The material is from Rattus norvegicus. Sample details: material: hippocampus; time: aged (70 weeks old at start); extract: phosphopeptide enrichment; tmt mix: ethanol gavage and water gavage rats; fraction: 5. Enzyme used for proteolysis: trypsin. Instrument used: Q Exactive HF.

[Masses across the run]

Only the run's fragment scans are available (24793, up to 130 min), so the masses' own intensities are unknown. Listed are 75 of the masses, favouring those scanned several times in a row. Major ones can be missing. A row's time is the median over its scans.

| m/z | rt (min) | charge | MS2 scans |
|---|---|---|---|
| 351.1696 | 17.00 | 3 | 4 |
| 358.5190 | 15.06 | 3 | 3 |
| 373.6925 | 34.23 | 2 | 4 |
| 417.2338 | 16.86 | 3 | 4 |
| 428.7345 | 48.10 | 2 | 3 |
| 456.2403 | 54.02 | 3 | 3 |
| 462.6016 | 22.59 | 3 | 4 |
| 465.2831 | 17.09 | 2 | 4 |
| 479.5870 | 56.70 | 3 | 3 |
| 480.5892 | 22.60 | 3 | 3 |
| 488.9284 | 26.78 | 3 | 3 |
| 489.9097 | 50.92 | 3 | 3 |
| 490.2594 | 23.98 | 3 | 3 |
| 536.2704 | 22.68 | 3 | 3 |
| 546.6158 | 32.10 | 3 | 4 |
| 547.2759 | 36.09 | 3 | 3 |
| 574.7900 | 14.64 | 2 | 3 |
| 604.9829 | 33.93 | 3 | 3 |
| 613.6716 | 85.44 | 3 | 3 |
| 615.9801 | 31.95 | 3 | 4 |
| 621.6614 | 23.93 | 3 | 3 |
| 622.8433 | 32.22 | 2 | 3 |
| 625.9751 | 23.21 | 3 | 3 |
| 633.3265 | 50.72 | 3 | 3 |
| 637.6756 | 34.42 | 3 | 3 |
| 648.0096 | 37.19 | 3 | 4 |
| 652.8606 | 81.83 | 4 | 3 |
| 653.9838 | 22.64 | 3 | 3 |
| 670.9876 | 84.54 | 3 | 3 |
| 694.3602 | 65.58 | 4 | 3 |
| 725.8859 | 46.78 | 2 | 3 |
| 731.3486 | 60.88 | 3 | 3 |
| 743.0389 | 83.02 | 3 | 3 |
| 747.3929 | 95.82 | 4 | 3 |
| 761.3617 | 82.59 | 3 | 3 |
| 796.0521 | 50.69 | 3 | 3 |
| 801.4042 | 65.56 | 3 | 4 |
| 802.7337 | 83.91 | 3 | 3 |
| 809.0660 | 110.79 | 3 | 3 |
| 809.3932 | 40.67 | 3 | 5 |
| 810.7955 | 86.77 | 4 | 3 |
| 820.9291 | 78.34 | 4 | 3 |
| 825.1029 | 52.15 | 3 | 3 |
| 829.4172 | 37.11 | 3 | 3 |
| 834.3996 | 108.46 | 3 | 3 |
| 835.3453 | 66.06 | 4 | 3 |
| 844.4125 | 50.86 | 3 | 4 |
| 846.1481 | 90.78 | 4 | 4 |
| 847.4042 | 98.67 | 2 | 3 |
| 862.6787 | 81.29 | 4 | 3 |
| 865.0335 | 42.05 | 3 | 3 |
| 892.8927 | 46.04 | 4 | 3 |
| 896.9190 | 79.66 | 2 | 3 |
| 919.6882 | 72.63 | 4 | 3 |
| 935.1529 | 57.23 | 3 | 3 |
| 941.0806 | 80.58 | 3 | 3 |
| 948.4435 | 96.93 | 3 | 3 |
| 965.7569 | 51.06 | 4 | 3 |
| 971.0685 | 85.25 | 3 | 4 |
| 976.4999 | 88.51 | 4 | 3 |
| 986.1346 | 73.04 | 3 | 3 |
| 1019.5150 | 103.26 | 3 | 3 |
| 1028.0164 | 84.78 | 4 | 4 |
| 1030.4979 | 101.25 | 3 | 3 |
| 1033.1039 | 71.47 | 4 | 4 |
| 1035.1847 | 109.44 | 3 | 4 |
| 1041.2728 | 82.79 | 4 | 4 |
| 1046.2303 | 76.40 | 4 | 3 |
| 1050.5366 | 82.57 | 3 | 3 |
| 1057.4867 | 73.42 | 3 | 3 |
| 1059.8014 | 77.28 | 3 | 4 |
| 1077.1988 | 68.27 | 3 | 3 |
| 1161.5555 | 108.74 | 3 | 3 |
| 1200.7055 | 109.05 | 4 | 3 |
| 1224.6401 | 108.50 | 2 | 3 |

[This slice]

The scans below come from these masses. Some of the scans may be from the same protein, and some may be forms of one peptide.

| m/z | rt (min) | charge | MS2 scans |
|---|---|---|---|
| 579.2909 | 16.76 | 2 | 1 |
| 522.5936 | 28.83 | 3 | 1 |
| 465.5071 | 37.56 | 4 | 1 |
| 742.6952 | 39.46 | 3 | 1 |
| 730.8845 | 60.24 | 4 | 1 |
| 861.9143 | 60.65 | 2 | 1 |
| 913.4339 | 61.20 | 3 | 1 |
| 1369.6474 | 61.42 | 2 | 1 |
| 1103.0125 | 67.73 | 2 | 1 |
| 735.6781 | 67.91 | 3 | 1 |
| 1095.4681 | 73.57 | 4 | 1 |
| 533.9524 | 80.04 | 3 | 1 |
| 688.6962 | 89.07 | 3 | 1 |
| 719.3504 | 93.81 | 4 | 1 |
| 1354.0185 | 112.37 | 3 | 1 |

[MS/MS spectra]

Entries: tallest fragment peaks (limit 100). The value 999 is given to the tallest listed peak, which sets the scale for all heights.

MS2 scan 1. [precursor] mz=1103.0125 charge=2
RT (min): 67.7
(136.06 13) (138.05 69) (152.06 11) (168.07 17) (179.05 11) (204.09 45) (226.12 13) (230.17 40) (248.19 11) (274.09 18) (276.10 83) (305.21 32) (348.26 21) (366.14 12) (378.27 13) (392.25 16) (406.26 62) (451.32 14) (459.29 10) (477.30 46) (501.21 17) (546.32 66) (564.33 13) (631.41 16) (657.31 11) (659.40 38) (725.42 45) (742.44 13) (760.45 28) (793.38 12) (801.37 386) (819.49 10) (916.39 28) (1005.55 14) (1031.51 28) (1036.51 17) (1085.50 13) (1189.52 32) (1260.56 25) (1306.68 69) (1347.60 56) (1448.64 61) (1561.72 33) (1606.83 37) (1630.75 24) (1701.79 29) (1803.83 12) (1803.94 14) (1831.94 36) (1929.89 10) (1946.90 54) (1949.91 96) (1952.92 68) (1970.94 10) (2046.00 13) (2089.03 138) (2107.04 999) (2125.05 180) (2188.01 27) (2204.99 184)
Identified fragments:
- y1, 179.05
- y2, 276.10
- tag ion, 305.21
- a1, 378.27
- b1, 406.26
- b2-H2O, 459.29
- b2, 477.30
- y4, 501.21
- b3-H3PO4, 546.32
- y5, 657.31
- b4-H3PO4, 659.40
- b5-H3PO4, 760.45
- y7, 801.37
- y8, 916.39
- b8-H3PO4, 1005.55
- y11, 1189.52
- y12, 1260.56
- b11-H3PO4, 1306.68
- y13, 1347.60
- y14, 1448.64
- y15, 1561.72
- b14-H3PO4, 1606.83
- y16-H3PO4, 1630.75
- y17-H3PO4, 1701.79
- b16-H3PO4, 1831.94
Rank 1: [TMTpro]-TAS[Phospho]LTSASSVDGSRPQPC[Carbamidomethyl]
Confidence: 0.98

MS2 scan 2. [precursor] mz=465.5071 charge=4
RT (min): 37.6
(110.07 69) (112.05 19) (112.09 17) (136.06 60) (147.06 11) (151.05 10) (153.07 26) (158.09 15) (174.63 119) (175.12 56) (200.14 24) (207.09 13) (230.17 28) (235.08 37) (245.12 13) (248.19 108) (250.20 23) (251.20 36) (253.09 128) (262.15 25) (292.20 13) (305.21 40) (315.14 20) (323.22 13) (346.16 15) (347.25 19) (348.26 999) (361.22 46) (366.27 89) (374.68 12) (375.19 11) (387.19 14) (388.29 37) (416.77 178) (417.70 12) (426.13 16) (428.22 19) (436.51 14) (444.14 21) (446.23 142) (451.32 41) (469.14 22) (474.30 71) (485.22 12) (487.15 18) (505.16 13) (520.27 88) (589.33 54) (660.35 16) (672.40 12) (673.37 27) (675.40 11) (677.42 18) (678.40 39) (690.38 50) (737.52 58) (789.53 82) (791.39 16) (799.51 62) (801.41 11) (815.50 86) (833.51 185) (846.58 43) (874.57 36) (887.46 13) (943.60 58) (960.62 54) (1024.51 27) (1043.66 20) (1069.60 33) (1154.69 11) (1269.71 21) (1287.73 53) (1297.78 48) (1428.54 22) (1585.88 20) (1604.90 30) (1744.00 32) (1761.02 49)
Identified fragments:
- immonium H, 110.07
- immonium R-NH3, 112.09
- y1-NH3, 158.09
- y1, 175.12
- y2-NH3, 245.12
- y2, 262.15
- b2+++, 292.20
- tag ion, 305.21
- y3, 361.22
- y4, 474.30
- y5, 589.33
- y6, 690.38
- b1, 737.52
- y7-NH3, 801.41
- a2, 846.58
- b2, 874.57
- y8-H3PO4, 887.46
- b3-H3PO4, 943.60
- y9-H3PO4, 1024.51
- b6-H3PO4, 1287.73
Rank 1: [TMTpro]-K[TMTpro]HS[Phospho]QTDLVSR
Confidence: 0.99

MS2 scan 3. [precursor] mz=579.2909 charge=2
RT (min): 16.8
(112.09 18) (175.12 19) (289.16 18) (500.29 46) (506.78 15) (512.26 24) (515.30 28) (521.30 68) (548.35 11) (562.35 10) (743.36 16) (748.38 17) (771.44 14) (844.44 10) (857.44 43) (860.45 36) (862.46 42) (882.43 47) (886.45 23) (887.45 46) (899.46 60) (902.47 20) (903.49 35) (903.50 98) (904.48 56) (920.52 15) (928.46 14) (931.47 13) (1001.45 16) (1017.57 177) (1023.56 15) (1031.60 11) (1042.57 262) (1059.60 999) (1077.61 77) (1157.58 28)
Identified fragments:
- immonium R-NH3, 112.09
- y1, 175.12
- y3, 289.16
- y6-H3PO4, 512.26
- b2, 548.35
- b5-H3PO4, 771.44
- precursor, 1157.58
Rank 1: [TMTpro]-SRPGS[Phospho]GGR
Confidence: 0.85

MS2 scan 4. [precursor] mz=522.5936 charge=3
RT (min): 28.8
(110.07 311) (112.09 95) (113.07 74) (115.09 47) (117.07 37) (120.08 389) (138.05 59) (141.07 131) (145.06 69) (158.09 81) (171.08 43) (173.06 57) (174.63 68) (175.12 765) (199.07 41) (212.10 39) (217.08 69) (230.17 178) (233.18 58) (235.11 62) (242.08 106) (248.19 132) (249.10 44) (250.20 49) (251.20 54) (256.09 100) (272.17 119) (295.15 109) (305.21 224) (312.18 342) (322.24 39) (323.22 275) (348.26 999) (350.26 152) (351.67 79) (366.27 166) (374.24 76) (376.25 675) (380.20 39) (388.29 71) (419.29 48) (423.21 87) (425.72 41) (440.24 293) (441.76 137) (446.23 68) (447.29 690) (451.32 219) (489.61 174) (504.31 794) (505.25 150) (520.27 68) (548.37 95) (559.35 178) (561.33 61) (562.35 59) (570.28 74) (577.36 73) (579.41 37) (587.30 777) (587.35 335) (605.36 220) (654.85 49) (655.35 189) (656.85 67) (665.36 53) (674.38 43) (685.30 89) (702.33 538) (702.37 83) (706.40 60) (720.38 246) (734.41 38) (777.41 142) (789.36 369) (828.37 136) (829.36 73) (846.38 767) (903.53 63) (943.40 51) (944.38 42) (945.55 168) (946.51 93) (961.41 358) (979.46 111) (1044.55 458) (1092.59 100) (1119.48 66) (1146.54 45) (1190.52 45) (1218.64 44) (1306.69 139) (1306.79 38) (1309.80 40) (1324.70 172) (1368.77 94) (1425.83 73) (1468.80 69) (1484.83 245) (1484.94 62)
Identified fragments:
- immonium H, 110.07
- immonium R-NH3, 112.09
- int GS-CO, 117.07
- immonium F, 120.08
- int GS, 145.06
- y1-NH3, 158.09
- int DG, 173.06
- y1, 175.12
- int TD-H2O, 199.07
- int TD, 217.08
- y2-NH3, 295.15
- tag ion, 305.21
- y2, 312.18
- a1, 348.26
- y5++, 351.67
- b1, 376.25
- a2, 419.29
- y3-NH3, 423.21
- y3, 440.24
- b2, 447.29
- b3, 504.31
- y4-NH3, 570.28
- a4, 577.36
- y4, 587.30
- b4-H2O, 587.35
- b4, 605.36
- y5-NH3, 685.30
- y5, 702.33
- b5-H2O, 702.37
- b5, 720.38
- b6, 777.41
- y6, 789.36
- y7-H2O, 828.37
- y7-NH3, 829.36
- y7, 846.38
- y8-H2O, 943.40
- y8-NH3, 944.38
- y8, 961.41
- b8, 979.46
- y10, 1119.48
- y11, 1190.52
Rank 1: [TMTpro]-AAGTDGSDFQHR
Confidence: 0.99

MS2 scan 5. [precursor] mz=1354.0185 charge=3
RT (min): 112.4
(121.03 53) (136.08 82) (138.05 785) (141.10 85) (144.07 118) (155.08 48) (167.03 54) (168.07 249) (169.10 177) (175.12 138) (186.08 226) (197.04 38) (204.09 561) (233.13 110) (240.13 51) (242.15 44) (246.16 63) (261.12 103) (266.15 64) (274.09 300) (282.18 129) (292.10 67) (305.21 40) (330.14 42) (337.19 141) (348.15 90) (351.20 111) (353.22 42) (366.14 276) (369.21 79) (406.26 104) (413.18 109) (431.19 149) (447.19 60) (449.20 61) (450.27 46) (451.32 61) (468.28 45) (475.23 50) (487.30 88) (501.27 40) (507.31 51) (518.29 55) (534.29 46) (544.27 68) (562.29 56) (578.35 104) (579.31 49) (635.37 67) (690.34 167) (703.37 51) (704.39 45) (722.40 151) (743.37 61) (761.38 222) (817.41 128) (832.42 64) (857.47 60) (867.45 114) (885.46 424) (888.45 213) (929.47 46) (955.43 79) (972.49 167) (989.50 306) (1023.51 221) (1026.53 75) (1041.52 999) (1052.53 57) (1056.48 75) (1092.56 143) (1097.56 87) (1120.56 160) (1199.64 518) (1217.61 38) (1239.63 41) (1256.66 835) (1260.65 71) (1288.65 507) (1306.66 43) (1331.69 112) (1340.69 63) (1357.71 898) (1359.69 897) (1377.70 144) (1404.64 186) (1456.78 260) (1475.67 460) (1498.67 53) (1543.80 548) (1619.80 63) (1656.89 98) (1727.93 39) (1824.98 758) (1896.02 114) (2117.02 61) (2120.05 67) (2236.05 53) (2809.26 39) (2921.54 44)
Identified fragments:
- immonium Y, 136.08
- int PA-CO, 141.10
- int GP, 155.08
- int PA, 169.10
- y1, 175.12
- int PY-CO, 233.13
- int PAA, 240.13
- int LQ, 242.15
- y2, 246.16
- int PY, 261.12
- int PPA, 266.15
- int PAL, 282.18
- tag ion, 305.21
- int PYS-H2O, 330.14
- int PPAA, 337.19
- int PYS, 348.15
- int APAL, 353.22
- int PALS, 369.21
- b1, 406.26
- int PYST, 449.20
- int PALSV, 468.28
- y4, 487.30
- b2, 507.31
- int PYSTL, 562.29
- b3, 578.35
- b4, 635.37
- int PYSTLQ, 690.34
- y6, 703.37
- b5-H2O, 704.39
- b5, 722.40
- y7, 817.41
- a6, 857.47
- b6-H2O, 867.45
- b6, 885.46
- y8, 888.45
- b7, 972.49
- y9, 989.50
- b8-H3PO4, 1041.52
- y11, 1199.64
- y12-NH3, 1239.63
- y12, 1256.66
- b11-H3PO4, 1306.66
- y13-NH3, 1340.69
- y13, 1357.71
- b12-H3PO4, 1377.70
- b11, 1404.64
- y14, 1456.78
- b12, 1475.67
- y15, 1543.80
- y16, 1656.89
- y17, 1727.93
- y18, 1824.98
- y19, 1896.02
- b19, 2236.05
- y29, 2921.54
Rank 1: [TMTpro]-TTAGSYSS[Phospho]PPAAPYSTLQAPALSVTGPITANSEQIAR
Confidence: 0.99

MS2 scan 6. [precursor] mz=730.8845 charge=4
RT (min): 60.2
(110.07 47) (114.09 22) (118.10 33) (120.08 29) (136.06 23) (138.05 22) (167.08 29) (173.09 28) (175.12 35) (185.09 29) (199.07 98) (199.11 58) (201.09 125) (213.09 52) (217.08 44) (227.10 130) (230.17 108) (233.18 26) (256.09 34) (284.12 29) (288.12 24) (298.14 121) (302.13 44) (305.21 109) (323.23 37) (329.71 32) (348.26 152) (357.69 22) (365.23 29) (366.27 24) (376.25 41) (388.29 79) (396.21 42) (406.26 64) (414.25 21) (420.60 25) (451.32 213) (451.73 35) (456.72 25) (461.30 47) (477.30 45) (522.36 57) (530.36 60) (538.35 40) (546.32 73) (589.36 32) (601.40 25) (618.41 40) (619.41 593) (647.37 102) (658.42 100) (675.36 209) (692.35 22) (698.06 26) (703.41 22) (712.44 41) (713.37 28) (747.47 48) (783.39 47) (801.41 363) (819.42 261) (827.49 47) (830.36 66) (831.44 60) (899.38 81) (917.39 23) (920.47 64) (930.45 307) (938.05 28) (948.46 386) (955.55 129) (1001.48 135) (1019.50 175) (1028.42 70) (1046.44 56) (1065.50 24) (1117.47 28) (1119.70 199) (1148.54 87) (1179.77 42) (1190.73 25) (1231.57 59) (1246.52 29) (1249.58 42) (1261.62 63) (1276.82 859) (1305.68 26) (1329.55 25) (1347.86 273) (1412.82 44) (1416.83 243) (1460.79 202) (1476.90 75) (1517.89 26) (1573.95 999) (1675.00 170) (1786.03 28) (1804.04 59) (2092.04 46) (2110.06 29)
Identified fragments:
- int EA-CO, 173.09
- int SE-H2O, 199.07
- int TP, 199.11
- int EA, 201.09
- int SE, 217.08
- int PE, 227.10
- int AET-H2O, 284.12
- int SEA, 288.12
- int PEA, 298.14
- int AET, 302.13
- tag ion, 305.21
- b1, 406.26
- y1, 451.32
- b2, 477.30
- y2, 522.36
- int PK[TMTpro], 530.36
- b3-H3PO4, 546.32
- y3-H2O, 601.40
- y3, 619.41
- int PK[TMTpro]Q, 658.42
- b4-H3PO4, 675.36
- y4, 747.47
- b6-H3PO4, 819.42
- int PEAPK[TMTpro], 827.49
- b5, 830.36
- b6-H2O, 899.38
- b6, 917.39
- y12++, 938.05
- b7-H3PO4, 948.46
- int PEAPK[TMTpro]Q, 955.55
- b8-H3PO4, 1019.50
- b7-H2O, 1028.42
- b7, 1046.44
- b8, 1117.47
- b9-H3PO4, 1148.54
- y5, 1179.77
- b9, 1246.52
- b10-H3PO4, 1249.58
- y6, 1276.82
- b10-H2O, 1329.55
- y7, 1347.86
- y8, 1476.90
- y9, 1573.95
- y10, 1675.00
- y11-H2O, 1786.03
- y11, 1804.04
Rank 1: [TMTpro]-TAS[Phospho]EGSEAETPEAPK[TMTpro]QPAK[TMTpro]
Confidence: 0.99

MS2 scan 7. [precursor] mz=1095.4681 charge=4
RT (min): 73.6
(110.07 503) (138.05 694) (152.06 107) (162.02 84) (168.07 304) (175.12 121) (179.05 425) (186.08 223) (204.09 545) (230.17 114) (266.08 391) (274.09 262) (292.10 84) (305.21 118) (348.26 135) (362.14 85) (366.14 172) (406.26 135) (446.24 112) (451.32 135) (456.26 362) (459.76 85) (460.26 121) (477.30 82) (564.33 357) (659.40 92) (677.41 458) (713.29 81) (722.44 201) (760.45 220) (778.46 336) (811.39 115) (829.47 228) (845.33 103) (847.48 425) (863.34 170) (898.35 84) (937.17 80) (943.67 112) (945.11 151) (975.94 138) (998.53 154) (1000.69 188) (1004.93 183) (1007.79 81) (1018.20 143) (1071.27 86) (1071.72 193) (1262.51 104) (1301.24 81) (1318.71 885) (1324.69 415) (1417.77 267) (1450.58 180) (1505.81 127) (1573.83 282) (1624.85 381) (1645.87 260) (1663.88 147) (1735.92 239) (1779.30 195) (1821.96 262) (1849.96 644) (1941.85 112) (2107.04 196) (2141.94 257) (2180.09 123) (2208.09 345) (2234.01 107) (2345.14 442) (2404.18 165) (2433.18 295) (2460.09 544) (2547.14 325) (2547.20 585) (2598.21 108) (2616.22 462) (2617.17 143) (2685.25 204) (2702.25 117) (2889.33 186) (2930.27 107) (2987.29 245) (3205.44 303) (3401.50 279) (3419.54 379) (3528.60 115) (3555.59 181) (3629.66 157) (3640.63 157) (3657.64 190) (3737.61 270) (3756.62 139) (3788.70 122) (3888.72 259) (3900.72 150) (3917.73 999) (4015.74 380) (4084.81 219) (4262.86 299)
Identified fragments:
- immonium H, 110.07
- y1, 179.05
- y2, 266.08
- tag ion, 305.21
- int TME, 362.14
- b1, 406.26
- b2, 477.30
- b3, 564.33
- b4-H2O, 659.40
- b4, 677.41
- b5-H2O, 760.45
- b5, 778.46
- b21+++, 811.39
- y7-H2O, 845.33
- b6-H2O, 847.48
- y7, 863.34
- b11, 1324.69
- b14, 1624.85
- a16, 1821.96
- b16, 1849.96
- b18, 2107.04
- a19, 2180.09
- b19, 2208.09
- b20, 2345.14
- b22, 2547.20
- b23-H3PO4, 2616.22
- b26-H3PO4, 2889.33
- b25, 2930.27
- b26, 2987.29
- b29-H3PO4, 3205.44
- b32-H3PO4, 3555.59
- b33-NH3, 3737.61
Rank 1: [TMTpro]-TASLTSASSVDGSRPQPC[Carbamidomethyl]THSDS[Phospho]SEGMGQVNHTMEVSC[Carbamidomethyl]
Confidence: 0.40
Other candidates: [TMTpro]-TASLTSASSVDGSRPQPC[Carbamidomethyl]THSDSS[Phospho]EGMGQVNHTMEVSC[Carbamidomethyl] (0.30); [TMTpro]-TASLTSASSVDGSRPQPC[Carbamidomethyl]THS[Phospho]DSSEGMGQVNHTMEVSC[Carbamidomethyl] (0.25)
The doubt is over which residue is modified.

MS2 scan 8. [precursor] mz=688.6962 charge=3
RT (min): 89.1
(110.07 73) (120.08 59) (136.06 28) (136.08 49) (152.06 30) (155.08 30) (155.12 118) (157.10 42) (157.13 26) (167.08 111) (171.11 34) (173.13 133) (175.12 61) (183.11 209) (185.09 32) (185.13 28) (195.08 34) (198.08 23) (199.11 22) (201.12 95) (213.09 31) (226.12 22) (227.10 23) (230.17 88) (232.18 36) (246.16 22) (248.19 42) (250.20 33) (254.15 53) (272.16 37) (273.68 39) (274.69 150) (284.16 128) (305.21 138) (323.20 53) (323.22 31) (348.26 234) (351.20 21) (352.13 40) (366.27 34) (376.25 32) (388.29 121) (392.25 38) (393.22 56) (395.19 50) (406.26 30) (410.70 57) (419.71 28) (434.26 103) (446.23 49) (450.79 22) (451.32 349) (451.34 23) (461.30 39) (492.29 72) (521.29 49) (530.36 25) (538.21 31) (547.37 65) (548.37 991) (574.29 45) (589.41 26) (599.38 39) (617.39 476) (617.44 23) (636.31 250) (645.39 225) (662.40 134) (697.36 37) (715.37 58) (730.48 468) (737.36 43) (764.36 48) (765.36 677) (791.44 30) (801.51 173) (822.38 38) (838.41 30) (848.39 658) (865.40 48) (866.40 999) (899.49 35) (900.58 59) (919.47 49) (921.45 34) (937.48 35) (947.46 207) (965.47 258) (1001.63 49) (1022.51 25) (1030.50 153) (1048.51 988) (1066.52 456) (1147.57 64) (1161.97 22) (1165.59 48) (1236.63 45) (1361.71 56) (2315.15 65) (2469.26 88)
Identified fragments:
- int AL-CO, 157.13
- int VA, 171.11
- int TV-CO, 173.13
- int TV-H2O, 183.11
- int AL, 185.13
- int TV, 201.12
- int TVA-H2O, 254.15
- int TVA, 272.16
- y2++, 274.69
- tag ion, 305.21
- int ALS[Phospho], 352.13
- a1, 406.26
- b1, 434.26
- y6-H3PO4++, 450.79
- y1, 451.32
- b2, 521.29
- y2-H2O, 530.36
- y2, 548.37
- y3-H3PO4, 617.39
- b3, 636.31
- y3-H2O, 697.36
- y3, 715.37
- y4-H3PO4, 730.48
- a4, 737.36
- b4, 765.36
- y5-H3PO4, 801.51
- a5, 838.41
- b5-H2O, 848.39
- b5, 866.40
- y5, 899.49
- y6-H3PO4, 900.58
- a6, 937.48
- b6-H2O, 947.46
- b6, 965.47
- y7-H3PO4, 1001.63
- b7-H2O, 1048.51
- b7, 1066.52
- b8-H2O, 1147.57
- b8, 1165.59
- b9, 1236.63
Rank 1: [TMTpro]-ESDETVTVALS[Phospho]PK[TMTpro]
Confidence: 0.99

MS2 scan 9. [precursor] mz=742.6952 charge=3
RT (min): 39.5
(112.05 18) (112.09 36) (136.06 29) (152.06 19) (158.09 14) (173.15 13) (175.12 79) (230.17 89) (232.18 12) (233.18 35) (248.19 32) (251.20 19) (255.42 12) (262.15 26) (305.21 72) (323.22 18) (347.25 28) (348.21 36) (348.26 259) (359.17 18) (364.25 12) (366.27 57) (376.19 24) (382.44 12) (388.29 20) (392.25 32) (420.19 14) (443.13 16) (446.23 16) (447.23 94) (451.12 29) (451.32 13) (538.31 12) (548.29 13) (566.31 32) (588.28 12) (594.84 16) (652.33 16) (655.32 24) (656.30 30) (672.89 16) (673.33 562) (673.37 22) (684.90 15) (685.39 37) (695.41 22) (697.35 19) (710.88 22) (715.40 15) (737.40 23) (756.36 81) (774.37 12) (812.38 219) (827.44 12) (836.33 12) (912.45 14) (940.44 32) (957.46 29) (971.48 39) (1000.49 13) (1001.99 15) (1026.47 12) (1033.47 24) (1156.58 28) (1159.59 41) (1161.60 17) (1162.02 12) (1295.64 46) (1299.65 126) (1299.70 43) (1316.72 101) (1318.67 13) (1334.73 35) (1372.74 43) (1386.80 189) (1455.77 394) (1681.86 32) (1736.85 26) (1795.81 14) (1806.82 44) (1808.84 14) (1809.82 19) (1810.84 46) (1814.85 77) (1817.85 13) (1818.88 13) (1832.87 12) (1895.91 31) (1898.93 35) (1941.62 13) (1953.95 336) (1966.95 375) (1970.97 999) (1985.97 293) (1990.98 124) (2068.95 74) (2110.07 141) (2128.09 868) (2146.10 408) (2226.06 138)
Identified fragments:
- immonium R-NH3, 112.09
- y1-NH3, 158.09
- y1, 175.12
- y2, 262.15
- tag ion, 305.21
- y3-NH3, 359.17
- a1, 364.25
- y3, 376.19
- b1, 392.25
- y4, 447.23
- a3, 538.31
- b3-H2O, 548.29
- b3, 566.31
- y8-H3PO4++, 594.84
- y6-H2O, 655.32
- y6-NH3, 656.30
- y6, 673.33
- b4, 697.35
- y7-H3PO4, 756.36
- b5, 812.38
- y7-H2O, 836.33
- b6, 940.44
- b13++, 1026.47
- y9-H3PO4, 1316.72
- b7, 1372.74
- b8-H3PO4, 1455.77
- b10-H3PO4, 1681.86
- y13-H3PO4, 1736.85
- b11-H2O, 1832.87
- precursor, 2226.06
Rank 1: [TMTpro]-SSSMDQK[TMTpro]T[Phospho]PEANSR
Confidence: 0.99

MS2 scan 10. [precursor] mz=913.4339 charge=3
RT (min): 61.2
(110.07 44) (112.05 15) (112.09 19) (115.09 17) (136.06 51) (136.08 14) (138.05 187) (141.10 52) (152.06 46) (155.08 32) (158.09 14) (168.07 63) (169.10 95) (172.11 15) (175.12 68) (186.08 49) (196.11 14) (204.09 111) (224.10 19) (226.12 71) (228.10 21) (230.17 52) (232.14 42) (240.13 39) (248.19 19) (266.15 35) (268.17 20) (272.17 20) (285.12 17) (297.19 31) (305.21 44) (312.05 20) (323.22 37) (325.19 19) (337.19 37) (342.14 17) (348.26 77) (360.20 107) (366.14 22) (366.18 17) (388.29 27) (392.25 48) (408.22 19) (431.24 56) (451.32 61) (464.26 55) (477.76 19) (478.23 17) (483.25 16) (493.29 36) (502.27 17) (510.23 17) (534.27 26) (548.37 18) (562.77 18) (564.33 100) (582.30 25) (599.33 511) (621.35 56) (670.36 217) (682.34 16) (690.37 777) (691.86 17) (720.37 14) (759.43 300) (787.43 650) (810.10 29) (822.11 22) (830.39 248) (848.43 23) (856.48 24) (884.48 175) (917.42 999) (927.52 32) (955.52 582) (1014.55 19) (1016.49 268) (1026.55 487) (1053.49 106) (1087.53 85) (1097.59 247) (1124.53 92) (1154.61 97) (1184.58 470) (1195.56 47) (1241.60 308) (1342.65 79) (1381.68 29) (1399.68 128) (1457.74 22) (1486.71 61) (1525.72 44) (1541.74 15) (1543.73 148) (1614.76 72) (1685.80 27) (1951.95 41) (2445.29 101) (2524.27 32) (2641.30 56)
Identified fragments:
- immonium R-NH3, 112.09
- int PA-CO, 141.10
- int GP, 155.08
- y1-NH3, 158.09
- int PA, 169.10
- y1, 175.12
- int GPA, 226.12
- y2, 232.14
- int PAA, 240.13
- int PPA, 266.15
- int PAV, 268.17
- tag ion, 305.21
- int GPAV, 325.19
- int PPAA, 337.19
- y4, 360.20
- b1, 392.25
- int PPAAA, 408.22
- y5, 431.24
- b2, 493.29
- y6, 502.27
- b3, 564.33
- y7-NH3, 582.30
- y7, 599.33
- b4, 621.35
- y8, 670.36
- b5-H3PO4, 690.37
- b6-H3PO4, 787.43
- y9, 830.39
- b7-H3PO4, 884.48
- y10, 917.42
- b8-H3PO4, 955.52
- y11, 1016.49
- b9-H3PO4, 1026.55
- b8, 1053.49
- y12, 1087.53
- b10-H3PO4, 1097.59
- b9, 1124.53
- b11-H3PO4, 1154.61
- y13, 1184.58
- b10, 1195.56
- y14, 1241.60
- y15, 1342.65
- y16, 1399.68
- y17, 1486.71
- y18-H2O, 1525.72
- y18, 1543.73
- y19, 1614.76
- y20, 1685.80
Rank 1: [TMTpro]-STAGS[Phospho]PPAAAGSGTGPAVSC[Carbamidomethyl]APAAGAGR
Confidence: 0.99

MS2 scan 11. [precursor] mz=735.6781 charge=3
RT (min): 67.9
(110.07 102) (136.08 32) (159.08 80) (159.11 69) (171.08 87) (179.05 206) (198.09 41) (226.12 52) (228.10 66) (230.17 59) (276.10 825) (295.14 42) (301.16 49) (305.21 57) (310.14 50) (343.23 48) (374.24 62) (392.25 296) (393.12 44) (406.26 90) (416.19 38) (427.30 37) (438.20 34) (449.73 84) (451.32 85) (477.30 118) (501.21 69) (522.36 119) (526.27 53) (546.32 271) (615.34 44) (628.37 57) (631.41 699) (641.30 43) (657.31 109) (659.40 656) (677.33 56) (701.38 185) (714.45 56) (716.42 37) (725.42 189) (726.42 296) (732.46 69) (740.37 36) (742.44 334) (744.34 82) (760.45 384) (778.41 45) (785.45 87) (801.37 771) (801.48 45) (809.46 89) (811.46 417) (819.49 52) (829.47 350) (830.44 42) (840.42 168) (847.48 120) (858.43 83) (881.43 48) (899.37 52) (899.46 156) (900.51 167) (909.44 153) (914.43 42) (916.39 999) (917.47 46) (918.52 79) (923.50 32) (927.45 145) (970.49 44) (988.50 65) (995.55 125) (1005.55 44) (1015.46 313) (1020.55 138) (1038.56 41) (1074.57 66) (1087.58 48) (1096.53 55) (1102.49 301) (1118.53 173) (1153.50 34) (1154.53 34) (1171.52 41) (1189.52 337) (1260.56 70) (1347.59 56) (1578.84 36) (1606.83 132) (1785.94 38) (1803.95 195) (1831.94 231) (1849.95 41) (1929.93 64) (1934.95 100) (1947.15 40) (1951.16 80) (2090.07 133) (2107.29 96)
The same neutral mass as scan 1, at another charge and at about the same time. Recurring here: that scan's y2, y4, y5, y7, y8, y11, y12 and y13.
Identified fragments:
- int SA, 159.08
- y1, 179.05
- int PQ, 226.12
- y2, 276.10
- int GSR, 301.16
- tag ion, 305.21
- b1, 406.26
- int DGSR, 416.19
- b2, 477.30
- y4, 501.21
- b3-H3PO4, 546.32
- y5, 657.31
- b4-H3PO4, 659.40
- y6, 744.34
- b5-H3PO4, 760.45
- y7, 801.37
- a5, 830.44
- b5-H2O, 840.42
- b6-H3PO4, 847.48
- b5, 858.43
- y8-NH3, 899.37
- y8, 916.39
- b7-H3PO4, 918.52
- b6-H2O, 927.45
- b8-H3PO4, 1005.55
- y9, 1015.46
- y10, 1102.49
- y11-H2O, 1171.52
- y11, 1189.52
- y12, 1260.56
- y13, 1347.59
- b14-H3PO4, 1606.83
- b16-H3PO4, 1831.94
- b16, 1929.93
Rank 1: [TMTpro]-TAS[Phospho]LTSASSVDGSRPQPC[Carbamidomethyl]
Confidence: 0.99

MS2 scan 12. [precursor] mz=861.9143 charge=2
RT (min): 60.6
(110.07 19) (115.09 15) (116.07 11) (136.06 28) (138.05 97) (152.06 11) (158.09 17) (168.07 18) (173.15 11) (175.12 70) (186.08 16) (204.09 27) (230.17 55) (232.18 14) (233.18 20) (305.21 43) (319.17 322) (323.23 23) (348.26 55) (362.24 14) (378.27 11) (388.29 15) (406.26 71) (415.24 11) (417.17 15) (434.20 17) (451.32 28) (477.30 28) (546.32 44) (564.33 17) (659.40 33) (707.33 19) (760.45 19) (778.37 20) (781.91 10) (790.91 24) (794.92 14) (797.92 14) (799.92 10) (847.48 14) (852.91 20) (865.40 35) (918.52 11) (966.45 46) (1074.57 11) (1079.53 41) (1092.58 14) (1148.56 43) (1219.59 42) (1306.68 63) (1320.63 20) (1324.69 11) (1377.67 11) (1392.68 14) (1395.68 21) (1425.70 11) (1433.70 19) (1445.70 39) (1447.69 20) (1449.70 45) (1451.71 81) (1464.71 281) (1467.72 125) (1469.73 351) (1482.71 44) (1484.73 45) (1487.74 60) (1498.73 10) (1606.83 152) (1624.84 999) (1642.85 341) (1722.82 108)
Against scan 1, this peptide measures about 482.20 Da lighter. The peaks in common include that scan's b1 and b2. Moved by the same mass: that scan's y5 to 175.12 (y1 here), y7 to 319.17 (y3 here), y8 to 434.20 (y4 here), y11 to 707.33 (y7 here), y12 to 778.37 (y8 here).
Identified fragments:
- y1-NH3, 158.09
- y1, 175.12
- tag ion, 305.21
- y3, 319.17
- a1, 378.27
- b1, 406.26
- y4-NH3, 417.17
- y4, 434.20
- b2, 477.30
- b3-H3PO4, 546.32
- b4-H3PO4, 659.40
- y7, 707.33
- b5-H3PO4, 760.45
- y8, 778.37
- b6-H3PO4, 847.48
- precursor-H2O++, 852.91
- y9, 865.40
- b7-H3PO4, 918.52
- y10, 966.45
- y11, 1079.53
- b9-H3PO4, 1092.58
- y12-H3PO4, 1148.56
- y13-H3PO4, 1219.59
- b11-H3PO4, 1306.68
- precursor, 1722.82
Rank 1: [TMTpro]-TAS[Phospho]LTSASSVDGSR
Confidence: 0.99

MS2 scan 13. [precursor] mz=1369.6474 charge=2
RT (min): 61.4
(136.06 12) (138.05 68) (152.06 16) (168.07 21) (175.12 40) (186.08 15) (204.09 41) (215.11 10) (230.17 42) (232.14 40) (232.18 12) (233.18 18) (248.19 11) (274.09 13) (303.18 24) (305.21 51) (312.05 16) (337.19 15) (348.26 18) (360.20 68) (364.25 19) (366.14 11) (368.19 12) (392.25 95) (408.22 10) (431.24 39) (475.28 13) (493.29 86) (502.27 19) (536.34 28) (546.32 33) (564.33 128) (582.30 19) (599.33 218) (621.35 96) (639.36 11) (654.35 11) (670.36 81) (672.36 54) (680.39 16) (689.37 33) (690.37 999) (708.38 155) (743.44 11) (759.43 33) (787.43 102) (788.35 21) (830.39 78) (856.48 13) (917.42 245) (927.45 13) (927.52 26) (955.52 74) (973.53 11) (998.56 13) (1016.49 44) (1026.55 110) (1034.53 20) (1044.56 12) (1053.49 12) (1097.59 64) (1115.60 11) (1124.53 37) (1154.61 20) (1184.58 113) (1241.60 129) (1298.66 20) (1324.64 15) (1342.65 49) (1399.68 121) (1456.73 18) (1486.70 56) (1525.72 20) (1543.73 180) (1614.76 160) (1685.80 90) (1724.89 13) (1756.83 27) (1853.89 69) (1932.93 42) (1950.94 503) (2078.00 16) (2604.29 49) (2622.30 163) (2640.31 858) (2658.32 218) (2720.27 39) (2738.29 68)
Same neutral mass as scan 10, at another charge and at about the same time. Shared peaks include scan 10's y13, y14, y15, y16, y17, y18, y19 and y20.
Identified fragments:
- y1, 175.12
- y2-NH3, 215.11
- y2, 232.14
- y3, 303.18
- tag ion, 305.21
- int PPAA, 337.19
- y4, 360.20
- a1, 364.25
- int PAAAG, 368.19
- b1, 392.25
- int PPAAA, 408.22
- y5, 431.24
- b2-H2O, 475.28
- b2, 493.29
- y6, 502.27
- a3, 536.34
- b3-H2O, 546.32
- b3, 564.33
- y7-NH3, 582.30
- y7, 599.33
- b4, 621.35
- y8, 670.36
- b5-H3PO4, 690.37
- b6-H3PO4, 787.43
- b5, 788.35
- y9, 830.39
- y10, 917.42
- y22++, 927.45
- b8-H3PO4, 955.52
- y11, 1016.49
- b9-H3PO4, 1026.55
- b8, 1053.49
- b10-H3PO4, 1097.59
- b9, 1124.53
- b11-H3PO4, 1154.61
- y13, 1184.58
- y14, 1241.60
- b13-H3PO4, 1298.66
- y15-H2O, 1324.64
- y15, 1342.65
- y16, 1399.68
- b15-H3PO4, 1456.73
- y17, 1486.70
- y18-H2O, 1525.72
- y18, 1543.73
- y19, 1614.76
- y20, 1685.80
- y21, 1756.83
- y22, 1853.89
- y23-H2O, 1932.93
- y23, 1950.94
- precursor, 2738.29
Rank 1: [TMTpro]-STAGS[Phospho]PPAAAGSGTGPAVSC[Carbamidomethyl]APAAGAGR
Confidence: 0.99

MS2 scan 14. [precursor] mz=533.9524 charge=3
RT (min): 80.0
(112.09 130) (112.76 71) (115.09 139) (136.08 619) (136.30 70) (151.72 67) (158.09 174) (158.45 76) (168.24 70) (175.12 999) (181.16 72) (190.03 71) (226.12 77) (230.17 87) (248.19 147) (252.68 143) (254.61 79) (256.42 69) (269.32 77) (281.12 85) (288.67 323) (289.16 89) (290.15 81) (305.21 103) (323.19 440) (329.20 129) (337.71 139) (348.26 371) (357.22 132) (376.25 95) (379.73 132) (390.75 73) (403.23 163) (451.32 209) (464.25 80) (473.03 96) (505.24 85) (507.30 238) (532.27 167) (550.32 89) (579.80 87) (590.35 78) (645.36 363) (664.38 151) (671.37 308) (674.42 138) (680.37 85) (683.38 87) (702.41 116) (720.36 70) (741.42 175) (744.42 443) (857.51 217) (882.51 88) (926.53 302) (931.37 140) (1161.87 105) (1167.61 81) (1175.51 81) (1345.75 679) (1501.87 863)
Identified fragments:
- immonium R-NH3, 112.09
- y1-NH3, 158.09
- y1, 175.12
- b2++, 288.67
- y2, 290.15
- tag ion, 305.21
- y5++, 323.19
- b4-H3PO4++, 379.73
- y3, 403.23
- y4, 532.27
- b7-H3PO4++, 550.32
- y5, 645.36
- b9-H3PO4++, 664.38
- y6, 744.42
- y7, 857.51
- y8-H3PO4, 926.53
Rank 1: [TMTpro]-RDS[Phospho]IVLELDR
Confidence: 0.99

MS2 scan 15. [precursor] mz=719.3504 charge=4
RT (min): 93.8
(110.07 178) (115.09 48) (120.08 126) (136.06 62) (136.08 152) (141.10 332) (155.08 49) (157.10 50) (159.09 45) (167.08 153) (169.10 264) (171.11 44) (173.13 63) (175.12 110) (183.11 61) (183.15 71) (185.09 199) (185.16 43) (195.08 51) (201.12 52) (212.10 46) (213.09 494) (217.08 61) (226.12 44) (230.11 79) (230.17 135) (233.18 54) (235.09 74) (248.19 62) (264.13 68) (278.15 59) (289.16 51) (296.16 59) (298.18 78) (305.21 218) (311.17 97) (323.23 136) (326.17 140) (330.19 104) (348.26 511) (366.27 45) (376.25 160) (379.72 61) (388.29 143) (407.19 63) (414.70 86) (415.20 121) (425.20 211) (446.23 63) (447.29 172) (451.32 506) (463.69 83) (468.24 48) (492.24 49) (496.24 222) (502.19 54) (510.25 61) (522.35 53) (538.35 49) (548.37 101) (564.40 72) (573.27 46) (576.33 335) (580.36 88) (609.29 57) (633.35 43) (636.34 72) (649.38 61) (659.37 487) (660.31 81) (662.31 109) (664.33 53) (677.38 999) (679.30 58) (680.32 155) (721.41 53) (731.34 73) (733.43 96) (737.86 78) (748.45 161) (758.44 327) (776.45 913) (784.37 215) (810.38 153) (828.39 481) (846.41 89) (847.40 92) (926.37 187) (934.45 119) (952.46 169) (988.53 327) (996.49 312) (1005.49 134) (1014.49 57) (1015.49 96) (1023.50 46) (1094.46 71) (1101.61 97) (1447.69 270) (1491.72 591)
Identified fragments:
- int AP-CO, 141.10
- int PS-CO, 157.10
- int PS-H2O, 167.08
- int AP, 169.10
- int TV-CO, 173.13
- y1, 175.12
- int TV-H2O, 183.11
- int PS, 185.09
- int TV, 201.12
- int PD, 213.09
- y2, 289.16
- int TVP, 298.18
- tag ion, 305.21
- int PDL, 326.17
- a1, 348.26
- b1, 376.25
- y8-H3PO4++, 414.70
- int PPTE, 425.20
- b2, 447.29
- y8++, 463.69
- int PPTEA, 496.24
- int PDLPS, 510.25
- y5-H3PO4, 573.27
- b3, 576.33
- int PSPPTE, 609.29
- a4, 649.38
- b4-H2O, 659.37
- y6-H3PO4, 660.31
- b4, 677.38
- y7-H3PO4, 731.34
- a5, 748.45
- b5-H2O, 758.44
- b5, 776.45
- y8-H3PO4, 828.39
- y8, 926.37
- y19-H3PO4++, 952.46
- b7, 988.53
- y10-H3PO4, 996.49
- y10, 1094.46
- b8, 1101.61
- y15-H3PO4, 1491.72
Rank 1: [TMTpro]-AAETVPDLPSPPTEAPAPASNTS[Phospho]NR
Confidence: 0.60
Other candidates: [TMTpro]-AAETVPDLPSPPTEAPAPASNT[Phospho]SNR (0.35); [TMTpro]-AAETVPDLPSPPTEAPAPAS[Phospho]NTSNR (0.05)
The doubt is over which residue is modified.

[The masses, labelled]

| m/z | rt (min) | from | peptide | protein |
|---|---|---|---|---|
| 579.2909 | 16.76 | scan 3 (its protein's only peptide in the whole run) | [TMTpro]-SRPGS[Phospho]GGR | Otud3 (rests on one peptide) |
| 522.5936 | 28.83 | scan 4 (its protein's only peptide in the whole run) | [TMTpro]-AAGTDGSDFQHR | Jagn1 (rests on one peptide) |
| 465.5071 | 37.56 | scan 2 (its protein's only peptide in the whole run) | [TMTpro]-K[TMTpro]HS[Phospho]QTDLVSR | Tp53i11 (rests on one peptide) |
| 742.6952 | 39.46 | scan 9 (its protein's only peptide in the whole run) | [TMTpro]-SSSMDQK[TMTpro]T[Phospho]PEANSR | Kif1b (rests on one peptide) |
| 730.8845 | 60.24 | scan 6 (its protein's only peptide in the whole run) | [TMTpro]-TAS[Phospho]EGSEAETPEAPK[TMTpro]QPAK[TMTpro] | Larp7 (rests on one peptide) |
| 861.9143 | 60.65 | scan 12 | [TMTpro]-TAS[Phospho]LTSASSVDGSR | Ndrg4 |
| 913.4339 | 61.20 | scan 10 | [TMTpro]-STAGS[Phospho]PPAAAGSGTGPAVSC[Carbamidomethyl]APAAGAGR | Glcci1 |
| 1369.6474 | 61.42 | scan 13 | [TMTpro]-STAGS[Phospho]PPAAAGSGTGPAVSC[Carbamidomethyl]APAAGAGR | Glcci1 |
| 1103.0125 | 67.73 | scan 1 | [TMTpro]-TAS[Phospho]LTSASSVDGSRPQPC[Carbamidomethyl] | Ndrg4 |
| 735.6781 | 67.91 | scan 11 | [TMTpro]-TAS[Phospho]LTSASSVDGSRPQPC[Carbamidomethyl] | Ndrg4 |
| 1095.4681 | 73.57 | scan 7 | [TMTpro]-TASLTSASSVDGSRPQPC[Carbamidomethyl]THSDS[Phospho]SEGMGQVNHTMEVSC[Carbamidomethyl] (site uncertain) | Ndrg4 |
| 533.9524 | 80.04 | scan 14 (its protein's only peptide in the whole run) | [TMTpro]-RDS[Phospho]IVLELDR | Cope (rests on one peptide) |
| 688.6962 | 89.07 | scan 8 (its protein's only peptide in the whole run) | [TMTpro]-ESDETVTVALS[Phospho]PK[TMTpro] | Son (rests on one peptide) |
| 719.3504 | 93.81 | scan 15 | [TMTpro]-AAETVPDLPSPPTEAPAPASNTS[Phospho]NR (site uncertain) | Tom1l2 |
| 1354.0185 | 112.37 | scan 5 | [TMTpro]-TTAGSYSS[Phospho]PPAAPYSTLQAPALSVTGPITANSEQIAR | Tom1l2 |

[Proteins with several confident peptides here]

- Scans 1, 7, 11 and 12: 3 peptides of Protein NDRG4 (Ndrg4, Q9Z2L9). These scans cover residues 315-352 of its 352 residues.
- Scans 5 and 15: 2 peptides of Target of myb1 like 2 membrane trafficking protein (Tom1l2, A0A8I5ZP70). These scans cover residues 187-223 and 491-515 of its 528 residues.